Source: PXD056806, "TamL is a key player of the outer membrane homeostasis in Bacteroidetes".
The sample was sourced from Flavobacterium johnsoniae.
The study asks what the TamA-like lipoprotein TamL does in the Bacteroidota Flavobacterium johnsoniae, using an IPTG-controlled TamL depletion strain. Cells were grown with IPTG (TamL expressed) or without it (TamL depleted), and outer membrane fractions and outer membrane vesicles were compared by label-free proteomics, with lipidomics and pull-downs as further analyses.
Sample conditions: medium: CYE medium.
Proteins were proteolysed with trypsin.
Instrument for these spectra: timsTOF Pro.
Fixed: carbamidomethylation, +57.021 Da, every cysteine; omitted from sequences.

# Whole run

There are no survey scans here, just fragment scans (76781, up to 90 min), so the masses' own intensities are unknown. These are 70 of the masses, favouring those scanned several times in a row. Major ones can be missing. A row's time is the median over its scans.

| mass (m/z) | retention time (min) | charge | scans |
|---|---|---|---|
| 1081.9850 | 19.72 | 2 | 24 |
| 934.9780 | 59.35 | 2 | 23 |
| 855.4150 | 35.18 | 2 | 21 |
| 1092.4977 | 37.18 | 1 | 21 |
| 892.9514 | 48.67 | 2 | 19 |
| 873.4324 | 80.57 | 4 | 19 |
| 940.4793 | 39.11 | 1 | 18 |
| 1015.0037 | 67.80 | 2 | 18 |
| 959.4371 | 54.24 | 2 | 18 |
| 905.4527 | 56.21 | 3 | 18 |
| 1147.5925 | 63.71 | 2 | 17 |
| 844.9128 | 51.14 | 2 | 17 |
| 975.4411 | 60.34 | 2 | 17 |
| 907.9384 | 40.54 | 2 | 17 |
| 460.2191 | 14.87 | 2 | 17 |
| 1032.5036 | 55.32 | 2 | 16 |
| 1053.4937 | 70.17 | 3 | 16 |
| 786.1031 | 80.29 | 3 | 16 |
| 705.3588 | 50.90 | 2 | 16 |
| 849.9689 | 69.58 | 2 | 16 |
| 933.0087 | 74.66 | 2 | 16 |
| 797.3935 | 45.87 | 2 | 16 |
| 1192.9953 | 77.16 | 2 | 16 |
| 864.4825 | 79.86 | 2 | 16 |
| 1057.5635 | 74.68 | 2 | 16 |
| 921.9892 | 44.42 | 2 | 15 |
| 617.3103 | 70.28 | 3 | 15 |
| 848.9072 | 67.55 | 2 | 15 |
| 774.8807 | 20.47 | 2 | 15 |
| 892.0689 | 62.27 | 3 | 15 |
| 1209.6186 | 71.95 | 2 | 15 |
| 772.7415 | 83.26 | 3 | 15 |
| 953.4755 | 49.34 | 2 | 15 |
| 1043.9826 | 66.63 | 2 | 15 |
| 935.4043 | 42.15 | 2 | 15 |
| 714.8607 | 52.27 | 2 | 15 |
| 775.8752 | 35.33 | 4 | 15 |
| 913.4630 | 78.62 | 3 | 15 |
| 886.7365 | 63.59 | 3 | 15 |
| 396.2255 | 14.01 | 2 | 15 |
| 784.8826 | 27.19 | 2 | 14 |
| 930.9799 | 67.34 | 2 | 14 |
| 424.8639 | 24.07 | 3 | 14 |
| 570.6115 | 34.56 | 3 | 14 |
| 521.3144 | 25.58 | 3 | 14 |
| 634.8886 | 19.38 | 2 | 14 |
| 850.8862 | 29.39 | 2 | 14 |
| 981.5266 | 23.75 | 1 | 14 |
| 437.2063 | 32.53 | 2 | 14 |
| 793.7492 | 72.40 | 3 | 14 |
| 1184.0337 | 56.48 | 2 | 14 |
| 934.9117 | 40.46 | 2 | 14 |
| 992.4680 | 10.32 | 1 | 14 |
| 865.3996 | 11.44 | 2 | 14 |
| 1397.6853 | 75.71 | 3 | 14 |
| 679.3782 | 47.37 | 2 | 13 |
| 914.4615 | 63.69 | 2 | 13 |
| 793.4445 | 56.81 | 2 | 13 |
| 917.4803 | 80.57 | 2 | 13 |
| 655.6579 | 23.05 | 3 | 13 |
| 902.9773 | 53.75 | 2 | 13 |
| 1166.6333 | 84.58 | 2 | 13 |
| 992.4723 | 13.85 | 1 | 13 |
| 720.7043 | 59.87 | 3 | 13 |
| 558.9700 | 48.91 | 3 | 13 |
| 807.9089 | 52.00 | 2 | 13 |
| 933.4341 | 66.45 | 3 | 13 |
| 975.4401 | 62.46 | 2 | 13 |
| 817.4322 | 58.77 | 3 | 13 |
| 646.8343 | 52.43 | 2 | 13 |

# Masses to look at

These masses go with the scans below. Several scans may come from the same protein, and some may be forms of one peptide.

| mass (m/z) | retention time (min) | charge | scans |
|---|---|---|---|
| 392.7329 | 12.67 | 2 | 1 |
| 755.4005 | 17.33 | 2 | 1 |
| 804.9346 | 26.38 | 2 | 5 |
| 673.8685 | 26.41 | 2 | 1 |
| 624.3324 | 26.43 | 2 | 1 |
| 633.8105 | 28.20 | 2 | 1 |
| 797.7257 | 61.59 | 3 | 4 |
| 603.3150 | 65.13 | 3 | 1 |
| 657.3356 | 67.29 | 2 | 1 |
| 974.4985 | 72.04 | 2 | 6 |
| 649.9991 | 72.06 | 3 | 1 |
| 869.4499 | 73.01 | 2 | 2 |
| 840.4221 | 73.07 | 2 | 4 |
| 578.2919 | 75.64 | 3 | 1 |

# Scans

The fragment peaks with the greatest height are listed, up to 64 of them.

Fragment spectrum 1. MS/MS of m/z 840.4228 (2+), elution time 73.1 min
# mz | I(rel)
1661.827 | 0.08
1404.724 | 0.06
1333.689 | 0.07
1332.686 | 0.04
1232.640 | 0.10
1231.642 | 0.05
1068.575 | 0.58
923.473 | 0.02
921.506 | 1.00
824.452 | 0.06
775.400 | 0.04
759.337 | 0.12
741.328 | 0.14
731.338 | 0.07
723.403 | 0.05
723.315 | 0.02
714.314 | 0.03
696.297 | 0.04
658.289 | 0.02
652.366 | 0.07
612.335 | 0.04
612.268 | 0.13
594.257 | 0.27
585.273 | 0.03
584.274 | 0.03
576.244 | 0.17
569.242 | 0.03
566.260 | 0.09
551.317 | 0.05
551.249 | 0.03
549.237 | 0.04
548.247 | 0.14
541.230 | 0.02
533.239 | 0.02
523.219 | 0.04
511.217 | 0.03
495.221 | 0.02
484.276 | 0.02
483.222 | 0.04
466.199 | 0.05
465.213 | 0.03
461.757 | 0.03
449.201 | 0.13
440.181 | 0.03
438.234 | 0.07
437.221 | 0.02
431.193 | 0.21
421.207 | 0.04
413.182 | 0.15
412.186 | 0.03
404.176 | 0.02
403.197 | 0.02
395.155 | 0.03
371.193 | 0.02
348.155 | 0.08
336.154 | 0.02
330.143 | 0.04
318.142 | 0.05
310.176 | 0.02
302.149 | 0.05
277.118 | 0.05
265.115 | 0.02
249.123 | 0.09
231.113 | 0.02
Ions assigned: a2 = 249.123, b2 = 277.118, y2 = 310.176, b3-H2O = 330.143, int. ATY = 336.154, b3 = 348.155, int. PTAT = 371.193, int. TYF = 412.186, y3-NH3 = 421.207, b4-H2O = 431.193, y3 = 438.234, b4 = 449.201, int. FATY = 483.222, int. PTATL = 484.276, y4 = 551.317, a5 = 584.274, b5-H2O = 594.257, b5 = 612.268, int. PTATLQ = 612.335, y5 = 652.366, y6 = 723.403, a6 = 731.338, b6-H2O = 741.328, b6 = 759.337, y7 = 824.452, y8 = 921.506, y9 = 1068.575, y10 = 1231.642, y11 = 1332.686
Top hit: EFATYFPTATLQYK (confidence 0.99)

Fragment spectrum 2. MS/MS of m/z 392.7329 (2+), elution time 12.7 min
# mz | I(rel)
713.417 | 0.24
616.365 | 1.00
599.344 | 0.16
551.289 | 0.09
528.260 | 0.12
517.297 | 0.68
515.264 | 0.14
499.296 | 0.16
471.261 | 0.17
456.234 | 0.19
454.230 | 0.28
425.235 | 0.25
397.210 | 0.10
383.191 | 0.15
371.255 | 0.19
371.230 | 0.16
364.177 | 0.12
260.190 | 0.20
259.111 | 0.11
Ions assigned: y3-NH3 = 371.230, b4 = 397.210, int. PVEQ = 454.230, y4-H2O = 499.296, y4 = 517.297, y5-NH3 = 599.344, y5 = 616.365, y6 = 713.417
Top hit: APVEQIK (confidence 0.99)

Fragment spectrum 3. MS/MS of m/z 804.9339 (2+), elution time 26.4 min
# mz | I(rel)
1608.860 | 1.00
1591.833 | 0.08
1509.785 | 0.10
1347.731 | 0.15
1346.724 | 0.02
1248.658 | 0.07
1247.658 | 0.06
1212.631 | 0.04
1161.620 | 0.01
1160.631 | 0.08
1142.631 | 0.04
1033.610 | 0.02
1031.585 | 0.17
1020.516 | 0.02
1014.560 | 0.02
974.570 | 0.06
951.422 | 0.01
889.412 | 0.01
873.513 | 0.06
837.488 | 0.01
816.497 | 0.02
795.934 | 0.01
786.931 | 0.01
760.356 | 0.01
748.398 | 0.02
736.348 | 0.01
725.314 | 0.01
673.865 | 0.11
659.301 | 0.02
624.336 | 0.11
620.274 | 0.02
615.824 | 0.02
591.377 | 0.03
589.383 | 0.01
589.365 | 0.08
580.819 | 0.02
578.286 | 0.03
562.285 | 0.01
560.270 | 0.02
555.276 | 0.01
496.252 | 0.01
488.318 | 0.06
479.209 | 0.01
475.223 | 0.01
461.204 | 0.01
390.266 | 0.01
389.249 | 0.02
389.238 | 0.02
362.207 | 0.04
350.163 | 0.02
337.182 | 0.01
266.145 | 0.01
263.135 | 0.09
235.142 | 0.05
Ions assigned: a2 = 235.142, b2 = 263.135, b3 = 362.207, y3 = 389.249, y4 = 488.318, b5-H2O = 560.270, b5 = 578.286, y11++ = 580.819, y5 = 589.365, y12-NH3++ = 615.824, y12++ = 624.336, y13++ = 673.865, b7 = 736.348, p-H2O++ = 795.934, y7 = 816.497, y8 = 873.513, b9-H2O = 889.412, y9 = 974.570, y10-NH3 = 1014.560, b10 = 1020.516, y10 = 1031.585, y11-H2O = 1142.631, y11 = 1160.631, y12 = 1247.658, y12 isotope = 1248.658, y13 = 1346.724, y14 = 1509.785, p = 1608.860
Top hit: VYVSEGTGNITVNKK (confidence 0.99)

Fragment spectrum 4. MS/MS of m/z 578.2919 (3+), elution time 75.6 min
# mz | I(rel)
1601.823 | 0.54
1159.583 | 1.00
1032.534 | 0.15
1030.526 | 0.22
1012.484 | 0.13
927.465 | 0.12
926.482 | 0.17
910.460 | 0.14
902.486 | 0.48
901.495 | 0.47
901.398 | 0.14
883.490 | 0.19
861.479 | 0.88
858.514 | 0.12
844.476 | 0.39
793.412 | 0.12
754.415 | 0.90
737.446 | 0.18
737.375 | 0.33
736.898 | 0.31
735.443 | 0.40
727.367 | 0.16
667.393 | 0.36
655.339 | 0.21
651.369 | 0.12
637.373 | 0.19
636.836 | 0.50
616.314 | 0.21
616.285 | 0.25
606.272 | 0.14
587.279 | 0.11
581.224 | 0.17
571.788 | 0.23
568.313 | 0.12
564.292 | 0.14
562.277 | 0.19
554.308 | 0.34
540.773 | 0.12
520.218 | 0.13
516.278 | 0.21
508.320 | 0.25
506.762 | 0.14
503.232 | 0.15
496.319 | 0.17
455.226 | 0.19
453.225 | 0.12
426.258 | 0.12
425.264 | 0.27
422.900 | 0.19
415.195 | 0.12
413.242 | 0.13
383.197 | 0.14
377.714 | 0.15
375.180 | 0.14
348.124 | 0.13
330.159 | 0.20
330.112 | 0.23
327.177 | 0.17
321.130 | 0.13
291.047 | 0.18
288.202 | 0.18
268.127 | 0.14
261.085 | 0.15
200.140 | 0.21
Ions assigned: y2 = 288.202, b3-H2O = 330.112, b3 = 348.124, y6++ = 377.714, y3 = 425.264, y8-H2O++ = 506.762, y4 = 554.308, y9-NH3++ = 571.788, y10++ = 636.836, y5 = 667.393, y12++ = 736.898, y6 = 754.415, y7-H2O = 883.490, y7 = 901.495, y8 = 1030.526, y9 = 1159.583, y13 = 1601.823
Top hit: MESLIEEFSLEHIR (confidence 0.99)

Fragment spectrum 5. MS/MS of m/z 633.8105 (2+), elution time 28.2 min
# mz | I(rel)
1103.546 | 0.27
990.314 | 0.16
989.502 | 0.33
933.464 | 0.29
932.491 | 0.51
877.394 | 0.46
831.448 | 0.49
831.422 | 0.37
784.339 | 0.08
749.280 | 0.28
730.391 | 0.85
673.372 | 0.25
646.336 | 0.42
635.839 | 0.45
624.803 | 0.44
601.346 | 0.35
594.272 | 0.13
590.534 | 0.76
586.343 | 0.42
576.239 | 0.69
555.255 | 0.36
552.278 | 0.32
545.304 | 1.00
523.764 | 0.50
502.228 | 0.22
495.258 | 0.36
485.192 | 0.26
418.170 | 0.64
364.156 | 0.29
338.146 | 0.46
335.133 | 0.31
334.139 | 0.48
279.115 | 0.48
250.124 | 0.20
Ions assigned: b4 = 335.133, b5-H2O = 418.170, y10++ = 495.258, y11++ = 523.764, y5 = 545.304, y12++ = 552.278, b7-H2O = 576.239, p-H2O++ = 624.803, y6 = 673.372, y7 = 730.391, y8 = 831.422, y9 = 932.491, y10 = 989.502, y12 = 1103.546
Top hit: YGGGTTGQAEAVR (confidence 0.99)

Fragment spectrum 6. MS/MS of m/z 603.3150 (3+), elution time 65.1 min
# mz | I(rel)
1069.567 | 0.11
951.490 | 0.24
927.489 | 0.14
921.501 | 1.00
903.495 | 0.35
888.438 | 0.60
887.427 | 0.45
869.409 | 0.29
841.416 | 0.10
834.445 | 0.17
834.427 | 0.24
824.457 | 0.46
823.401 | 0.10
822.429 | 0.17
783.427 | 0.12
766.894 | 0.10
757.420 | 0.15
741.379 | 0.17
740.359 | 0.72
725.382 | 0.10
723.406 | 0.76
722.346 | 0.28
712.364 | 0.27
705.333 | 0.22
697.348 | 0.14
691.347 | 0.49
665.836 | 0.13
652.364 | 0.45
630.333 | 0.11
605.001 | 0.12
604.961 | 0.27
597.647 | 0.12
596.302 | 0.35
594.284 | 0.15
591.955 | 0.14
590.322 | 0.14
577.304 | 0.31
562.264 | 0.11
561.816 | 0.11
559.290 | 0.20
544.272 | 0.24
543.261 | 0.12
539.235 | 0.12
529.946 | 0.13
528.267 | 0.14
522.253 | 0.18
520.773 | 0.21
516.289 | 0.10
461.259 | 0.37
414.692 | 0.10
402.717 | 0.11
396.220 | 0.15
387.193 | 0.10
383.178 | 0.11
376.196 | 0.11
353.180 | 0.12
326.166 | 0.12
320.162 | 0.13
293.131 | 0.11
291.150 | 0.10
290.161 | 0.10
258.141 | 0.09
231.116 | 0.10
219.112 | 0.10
Compared with scan 1, the neutral mass is about 128.09 Da heavier. The peaks in common include that scan's y5, y6, y7 and y8. Moved by the same mass: scan 1's b4 to 577.304 (b5 here), b5 to 740.359 (b6 here), b6 to 887.427 (b7 here).
Ions assigned: int. FA = 219.112, b2 = 258.141, int. FAT = 320.162, y8++ = 461.259, b9++ = 543.261, b5-H2O = 559.290, b5 = 577.304, p-NH3+++ = 597.647, y5 = 652.364, a6 = 712.364, b6-H2O = 722.346, y6 = 723.406, b6 = 740.359, b13-NH3++ = 741.379, y13-H2O++ = 766.894, y7 = 824.457, b7-H2O = 869.409, b7 = 887.427, y8-H2O = 903.495, y8 = 921.501
Top hit: KEFATYFPTATLQYK (confidence 0.99)

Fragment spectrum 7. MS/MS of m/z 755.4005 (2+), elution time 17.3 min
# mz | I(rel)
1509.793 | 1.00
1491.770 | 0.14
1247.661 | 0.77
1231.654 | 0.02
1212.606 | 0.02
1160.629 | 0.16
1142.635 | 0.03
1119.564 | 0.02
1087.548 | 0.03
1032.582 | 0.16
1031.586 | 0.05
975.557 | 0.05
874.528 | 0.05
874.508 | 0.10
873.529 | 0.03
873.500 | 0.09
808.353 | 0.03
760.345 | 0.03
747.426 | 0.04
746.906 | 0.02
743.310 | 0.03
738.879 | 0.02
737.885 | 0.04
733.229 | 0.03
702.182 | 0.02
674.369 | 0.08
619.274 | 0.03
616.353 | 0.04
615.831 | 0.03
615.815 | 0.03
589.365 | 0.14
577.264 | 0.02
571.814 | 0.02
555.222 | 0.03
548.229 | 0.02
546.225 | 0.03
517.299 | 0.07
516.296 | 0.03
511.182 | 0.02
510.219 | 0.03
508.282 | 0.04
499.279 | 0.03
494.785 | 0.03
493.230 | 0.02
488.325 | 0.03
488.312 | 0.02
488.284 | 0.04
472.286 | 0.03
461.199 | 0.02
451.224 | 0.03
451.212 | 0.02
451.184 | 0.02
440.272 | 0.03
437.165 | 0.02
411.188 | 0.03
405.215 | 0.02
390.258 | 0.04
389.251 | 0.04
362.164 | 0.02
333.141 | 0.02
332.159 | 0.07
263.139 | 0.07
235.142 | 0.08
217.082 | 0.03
Compared with scan 3, this peptide measures about 99.07 Da lighter. The peaks in common include that scan's y3, y4, y5, y10, y11 and y12. Shifted by that mass: scan 3's b3 to 263.139 (b2 here).
Ions assigned: a2 = 235.142, b2 = 263.139, b3-H2O = 332.159, y3 = 389.251, b4-H2O = 461.199, y4 = 488.325, y10++ = 516.296, y11-H2O++ = 571.814, y5 = 589.365, y12-NH3++ = 615.815, b6-H2O = 619.274, b8 = 808.353, y10 = 1031.586, y11 = 1160.629, y12 = 1247.661, p = 1509.793
Top hit: YVSEGTGNITVNKK (confidence 0.99)

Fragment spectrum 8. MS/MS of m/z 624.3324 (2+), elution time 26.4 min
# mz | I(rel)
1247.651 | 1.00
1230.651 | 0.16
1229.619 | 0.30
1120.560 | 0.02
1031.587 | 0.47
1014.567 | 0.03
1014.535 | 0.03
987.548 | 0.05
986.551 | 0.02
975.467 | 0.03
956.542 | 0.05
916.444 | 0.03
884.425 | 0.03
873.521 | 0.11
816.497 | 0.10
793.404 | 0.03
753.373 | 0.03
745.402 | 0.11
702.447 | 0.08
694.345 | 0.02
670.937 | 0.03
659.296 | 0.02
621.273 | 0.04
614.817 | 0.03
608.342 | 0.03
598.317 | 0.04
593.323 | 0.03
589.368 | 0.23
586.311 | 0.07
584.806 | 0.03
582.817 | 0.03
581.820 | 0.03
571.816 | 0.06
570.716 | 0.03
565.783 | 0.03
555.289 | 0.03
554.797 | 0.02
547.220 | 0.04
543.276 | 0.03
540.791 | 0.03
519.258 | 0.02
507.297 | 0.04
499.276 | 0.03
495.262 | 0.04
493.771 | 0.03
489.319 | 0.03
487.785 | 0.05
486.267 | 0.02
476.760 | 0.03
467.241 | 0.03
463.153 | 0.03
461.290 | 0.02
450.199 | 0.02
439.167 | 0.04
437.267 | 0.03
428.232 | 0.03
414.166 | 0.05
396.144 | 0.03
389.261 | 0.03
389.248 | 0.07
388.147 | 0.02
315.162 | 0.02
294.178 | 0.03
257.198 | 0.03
Relative to scan 7, the neutral mass is about 262.14 Da lighter. Recurring here: scan 7's y3, y5 and y10.
Ions assigned: y2-H2O = 257.198, y3 = 389.248, b5-H2O = 414.166, y8++ = 437.267, y9++ = 487.785, y10-H2O++ = 507.297, y11-H2O++ = 571.816, y5 = 589.368, b7 = 659.296, y6 = 702.447, y7 = 816.497, y8 = 873.521, y9-H2O = 956.542, y10-NH3 = 1014.567, y10 = 1031.587
Top hit: SEGTGNITVNKK (confidence 0.99)

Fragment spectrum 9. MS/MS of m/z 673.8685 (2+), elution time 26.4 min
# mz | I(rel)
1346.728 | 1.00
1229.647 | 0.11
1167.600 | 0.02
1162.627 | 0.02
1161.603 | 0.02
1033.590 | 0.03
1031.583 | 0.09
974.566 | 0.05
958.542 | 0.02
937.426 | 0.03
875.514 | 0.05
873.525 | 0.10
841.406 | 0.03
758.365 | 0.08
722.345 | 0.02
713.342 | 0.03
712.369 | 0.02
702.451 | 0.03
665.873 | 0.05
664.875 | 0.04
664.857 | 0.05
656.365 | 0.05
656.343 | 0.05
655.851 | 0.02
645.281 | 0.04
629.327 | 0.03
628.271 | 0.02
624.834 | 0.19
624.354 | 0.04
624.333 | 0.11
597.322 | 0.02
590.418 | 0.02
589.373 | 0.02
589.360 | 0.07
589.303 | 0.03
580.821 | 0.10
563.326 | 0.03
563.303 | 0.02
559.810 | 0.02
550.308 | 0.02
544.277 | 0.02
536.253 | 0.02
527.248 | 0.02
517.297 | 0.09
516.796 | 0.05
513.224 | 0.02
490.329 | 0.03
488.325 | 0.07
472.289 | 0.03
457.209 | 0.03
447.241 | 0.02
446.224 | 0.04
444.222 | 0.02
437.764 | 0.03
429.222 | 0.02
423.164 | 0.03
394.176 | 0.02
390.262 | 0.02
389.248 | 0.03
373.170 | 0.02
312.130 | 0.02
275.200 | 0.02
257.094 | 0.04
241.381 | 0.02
Against scan 8, this peptide measures about 99.07 Da heavier. Shared peaks include that scan's y3, y5, y6, y8 and y10. Moved by the same mass: scan 8's b7 to 758.365 (b8 here).
Ions assigned: b4 = 373.170, y3 = 389.248, y4 = 488.325, b6-H2O = 513.224, y11++ = 580.821, y5 = 589.373, y12++ = 624.333, b7 = 645.281, p-H2O++ = 664.857, y6 = 702.451, b8 = 758.365, b9-H2O = 841.406, y8 = 873.525, y9 = 974.566, y10 = 1031.583, y12-H2O = 1229.647, p = 1346.728
Top hit: VSEGTGNITVNKK (confidence 0.99)

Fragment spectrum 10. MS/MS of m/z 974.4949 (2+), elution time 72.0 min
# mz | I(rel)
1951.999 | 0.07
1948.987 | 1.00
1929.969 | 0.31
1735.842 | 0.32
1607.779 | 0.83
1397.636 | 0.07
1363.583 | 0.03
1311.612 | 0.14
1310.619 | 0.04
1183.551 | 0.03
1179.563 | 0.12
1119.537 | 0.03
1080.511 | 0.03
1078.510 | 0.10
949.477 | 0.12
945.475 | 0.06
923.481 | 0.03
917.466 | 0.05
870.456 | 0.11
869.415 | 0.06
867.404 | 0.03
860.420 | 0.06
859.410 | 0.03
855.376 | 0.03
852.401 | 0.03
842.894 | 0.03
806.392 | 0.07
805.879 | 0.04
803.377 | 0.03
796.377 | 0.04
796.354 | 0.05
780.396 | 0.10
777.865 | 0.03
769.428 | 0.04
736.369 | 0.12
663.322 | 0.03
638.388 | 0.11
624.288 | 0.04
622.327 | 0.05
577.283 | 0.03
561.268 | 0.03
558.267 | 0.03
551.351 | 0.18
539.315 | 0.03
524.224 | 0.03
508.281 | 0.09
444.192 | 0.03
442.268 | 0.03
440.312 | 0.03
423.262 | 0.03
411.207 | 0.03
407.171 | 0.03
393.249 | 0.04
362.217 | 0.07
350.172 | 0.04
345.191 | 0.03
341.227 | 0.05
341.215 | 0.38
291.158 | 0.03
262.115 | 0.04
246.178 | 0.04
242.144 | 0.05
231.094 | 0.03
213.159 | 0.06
Ions assigned: b2 = 213.159, y2 = 246.178, b3 = 341.215, y4 = 508.281, b5 = 551.351, y5 = 622.327, b6 = 638.388, y6 = 736.369, b7 = 769.428, y15-H2O++ = 859.410, y8 = 949.477, y9 = 1078.510, y10 = 1179.563, y11 = 1310.619, y12 = 1397.636, y14 = 1607.779, y15 = 1735.842
Top hit: VLQPLSMTENVNNFDVK (confidence 0.98)

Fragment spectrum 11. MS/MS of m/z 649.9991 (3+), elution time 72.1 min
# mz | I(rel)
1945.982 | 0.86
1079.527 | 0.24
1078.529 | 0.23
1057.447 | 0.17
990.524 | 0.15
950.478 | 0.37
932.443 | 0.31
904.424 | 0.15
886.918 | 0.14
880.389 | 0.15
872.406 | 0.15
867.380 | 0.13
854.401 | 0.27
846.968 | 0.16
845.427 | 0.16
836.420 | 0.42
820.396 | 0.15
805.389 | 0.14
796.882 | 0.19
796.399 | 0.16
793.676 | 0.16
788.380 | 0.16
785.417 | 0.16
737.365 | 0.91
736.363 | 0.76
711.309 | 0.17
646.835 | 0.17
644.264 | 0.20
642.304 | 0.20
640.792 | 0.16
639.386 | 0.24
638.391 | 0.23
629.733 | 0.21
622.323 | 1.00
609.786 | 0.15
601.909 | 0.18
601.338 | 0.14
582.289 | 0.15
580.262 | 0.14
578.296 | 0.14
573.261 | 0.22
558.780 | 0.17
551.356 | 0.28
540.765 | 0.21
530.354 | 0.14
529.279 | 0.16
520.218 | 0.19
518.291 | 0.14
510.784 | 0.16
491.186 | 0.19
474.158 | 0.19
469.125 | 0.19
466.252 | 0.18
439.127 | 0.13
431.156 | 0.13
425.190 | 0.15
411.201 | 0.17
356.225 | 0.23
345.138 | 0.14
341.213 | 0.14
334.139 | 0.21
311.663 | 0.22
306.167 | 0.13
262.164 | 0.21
Same neutral mass as scan 10, in a different charge state and at about the same time. The peaks in common include that scan's b3, b5, b6, y5, y6 and y9.
Ions assigned: y5++ = 311.663, b3 = 341.213, int. NNFD = 491.186, b5 = 551.356, y5 = 622.323, b6 = 638.391, y6 = 736.363, y8-NH3 = 932.443, y9 = 1078.529, y9 isotope = 1079.527
Top hit: VLQPLSMTENVNNFDVK (confidence 0.90)

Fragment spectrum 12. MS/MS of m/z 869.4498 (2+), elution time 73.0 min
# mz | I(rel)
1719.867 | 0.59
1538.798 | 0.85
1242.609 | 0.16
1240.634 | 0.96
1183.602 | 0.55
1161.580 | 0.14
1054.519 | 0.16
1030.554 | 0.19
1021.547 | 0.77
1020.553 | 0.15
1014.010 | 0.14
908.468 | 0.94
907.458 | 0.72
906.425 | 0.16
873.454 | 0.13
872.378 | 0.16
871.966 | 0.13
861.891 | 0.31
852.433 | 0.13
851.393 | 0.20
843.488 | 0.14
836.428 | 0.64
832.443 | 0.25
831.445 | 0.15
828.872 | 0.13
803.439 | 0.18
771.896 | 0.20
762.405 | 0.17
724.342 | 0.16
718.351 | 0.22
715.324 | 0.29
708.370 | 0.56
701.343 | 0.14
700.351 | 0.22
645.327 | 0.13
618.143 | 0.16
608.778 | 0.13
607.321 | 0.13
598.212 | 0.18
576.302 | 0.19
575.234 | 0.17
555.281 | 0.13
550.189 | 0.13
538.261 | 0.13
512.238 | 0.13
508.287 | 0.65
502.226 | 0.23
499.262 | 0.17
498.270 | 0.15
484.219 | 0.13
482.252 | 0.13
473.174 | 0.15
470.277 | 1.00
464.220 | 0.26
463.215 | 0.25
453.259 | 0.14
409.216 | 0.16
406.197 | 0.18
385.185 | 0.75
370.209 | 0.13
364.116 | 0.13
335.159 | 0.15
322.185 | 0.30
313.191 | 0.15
Ions assigned: y2 = 322.185, b4 = 385.185, b5 = 498.270, y4 = 508.287, b6-NH3 = 538.261, b6 = 555.281, b7-H2O = 700.351, y6 = 708.370, b7 = 718.351, a8 = 803.439, b8 = 831.445, y7 = 836.428, y8 = 907.458, y9 = 1020.553, y10 = 1183.602, y11 = 1240.634, y14 = 1538.798
Top hit: AQQGIGYLAQEASVFR (confidence 0.99)

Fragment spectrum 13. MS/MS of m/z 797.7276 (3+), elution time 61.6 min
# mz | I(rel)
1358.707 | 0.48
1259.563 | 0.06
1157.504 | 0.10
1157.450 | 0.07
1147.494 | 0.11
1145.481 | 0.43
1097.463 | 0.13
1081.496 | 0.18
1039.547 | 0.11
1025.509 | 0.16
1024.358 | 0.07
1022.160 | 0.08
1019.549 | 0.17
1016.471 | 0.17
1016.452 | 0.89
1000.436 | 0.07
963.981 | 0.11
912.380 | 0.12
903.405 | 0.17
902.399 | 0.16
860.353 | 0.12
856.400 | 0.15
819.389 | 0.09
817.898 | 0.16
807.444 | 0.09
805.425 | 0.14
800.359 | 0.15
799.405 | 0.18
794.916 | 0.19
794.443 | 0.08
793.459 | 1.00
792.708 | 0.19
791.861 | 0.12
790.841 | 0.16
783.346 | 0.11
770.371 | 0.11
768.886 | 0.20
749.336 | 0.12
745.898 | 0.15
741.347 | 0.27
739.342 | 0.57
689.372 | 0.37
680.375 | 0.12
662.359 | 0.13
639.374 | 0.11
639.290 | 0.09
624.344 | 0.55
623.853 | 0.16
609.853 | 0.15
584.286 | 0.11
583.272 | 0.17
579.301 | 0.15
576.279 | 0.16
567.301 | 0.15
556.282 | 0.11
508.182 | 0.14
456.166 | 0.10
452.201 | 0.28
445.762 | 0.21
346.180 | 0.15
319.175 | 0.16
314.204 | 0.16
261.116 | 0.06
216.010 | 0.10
Ions assigned: b3 = 314.204, y3 = 319.175, b8++ = 445.762, b10++ = 567.301, y5 = 576.279, int. PENLE = 583.272, b11++ = 623.853, b6-H2O = 662.359, b6 = 680.375, y6 = 739.342, y13-H2O++ = 790.841, b7 = 793.459, b14-H2O++ = 817.898, y14++ = 856.400, y7 = 902.399, y7 isotope = 903.405, b16-NH3++ = 963.981, y8 = 1016.452, b9 = 1019.549, y9 = 1145.481, b12-NH3 = 1358.707
Top hit: TVIHTQLPENLENYYQESGR (confidence 0.99)

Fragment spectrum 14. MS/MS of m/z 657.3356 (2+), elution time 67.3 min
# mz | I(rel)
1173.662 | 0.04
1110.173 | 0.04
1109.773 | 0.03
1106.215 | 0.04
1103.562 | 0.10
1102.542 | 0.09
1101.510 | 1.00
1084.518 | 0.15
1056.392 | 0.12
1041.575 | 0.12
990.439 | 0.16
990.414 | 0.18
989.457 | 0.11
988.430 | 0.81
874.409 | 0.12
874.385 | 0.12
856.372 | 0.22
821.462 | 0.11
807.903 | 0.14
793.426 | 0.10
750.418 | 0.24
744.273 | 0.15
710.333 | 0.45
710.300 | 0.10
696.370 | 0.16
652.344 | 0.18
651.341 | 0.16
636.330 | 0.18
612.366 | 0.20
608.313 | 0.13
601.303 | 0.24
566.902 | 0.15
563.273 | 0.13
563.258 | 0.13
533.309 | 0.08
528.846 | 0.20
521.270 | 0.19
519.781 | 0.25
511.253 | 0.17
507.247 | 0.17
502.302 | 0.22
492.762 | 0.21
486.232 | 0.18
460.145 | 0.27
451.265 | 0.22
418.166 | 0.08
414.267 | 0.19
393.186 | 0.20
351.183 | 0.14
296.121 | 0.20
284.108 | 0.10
Ions assigned: y5 = 563.273, y6 = 710.333, y7-NH3 = 856.372, y8 = 988.430, y9 = 1101.510
Top hit: LVLDYFGEETK (confidence 0.90)

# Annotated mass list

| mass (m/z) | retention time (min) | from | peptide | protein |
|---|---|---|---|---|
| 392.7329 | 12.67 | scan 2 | APVEQIK | Nucleoside-diphosphate-sugar epimerase (A0A1M5H8S7) |
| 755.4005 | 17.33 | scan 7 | YVSEGTGNITVNKK | rpsI |
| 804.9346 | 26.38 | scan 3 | VYVSEGTGNITVNKK | rpsI |
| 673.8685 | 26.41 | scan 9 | VSEGTGNITVNKK | rpsI |
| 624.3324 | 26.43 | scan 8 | SEGTGNITVNKK | rpsI |
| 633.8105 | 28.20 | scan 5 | YGGGTTGQAEAVR | rpsI |
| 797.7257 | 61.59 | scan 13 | TVIHTQLPENLENYYQESGR | ATP-dependent DNA helicase RecQ (A0A1M5KKP0) |
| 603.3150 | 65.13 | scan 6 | KEFATYFPTATLQYK | rpsI |
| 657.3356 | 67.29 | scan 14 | LVLDYFGEETK | ATP-dependent DNA helicase RecQ (A0A1M5KKP0) |
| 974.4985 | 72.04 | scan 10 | VLQPLSMTENVNNFDVK | rpsI |
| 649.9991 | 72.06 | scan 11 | VLQPLSMTENVNNFDVK | rpsI |
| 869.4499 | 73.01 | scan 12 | AQQGIGYLAQEASVFR | Lipopolysaccharide export system ATP-binding protein (A0A1M7DH59) |
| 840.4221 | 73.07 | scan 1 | EFATYFPTATLQYK | rpsI |
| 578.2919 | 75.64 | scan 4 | MESLIEEFSLEHIR | Lipopolysaccharide export system ATP-binding protein (A0A1M7DH59) |

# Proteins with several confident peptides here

- Scans 1, 3, 5, 6, 7, 8, 9, 10 and 11: 8 peptides of Small ribosomal subunit protein uS9 (rpsI, A0A1M6R974). These scans cover residues 17-62 and 66-78 of its 128 residues.
- Scans 4 and 12: 2 peptides of Lipopolysaccharide export system ATP-binding protein (SAMN05444388_103272, A0A1M7DH59). These scans cover residues 75-90 and 116-129 of its 246 residues.
- Scans 13 and 14: 2 peptides of ATP-dependent DNA helicase RecQ (SAMN05444388_103119, A0A1M5KKP0). These scans cover residues 297-316 and 545-555 of its 631 residues.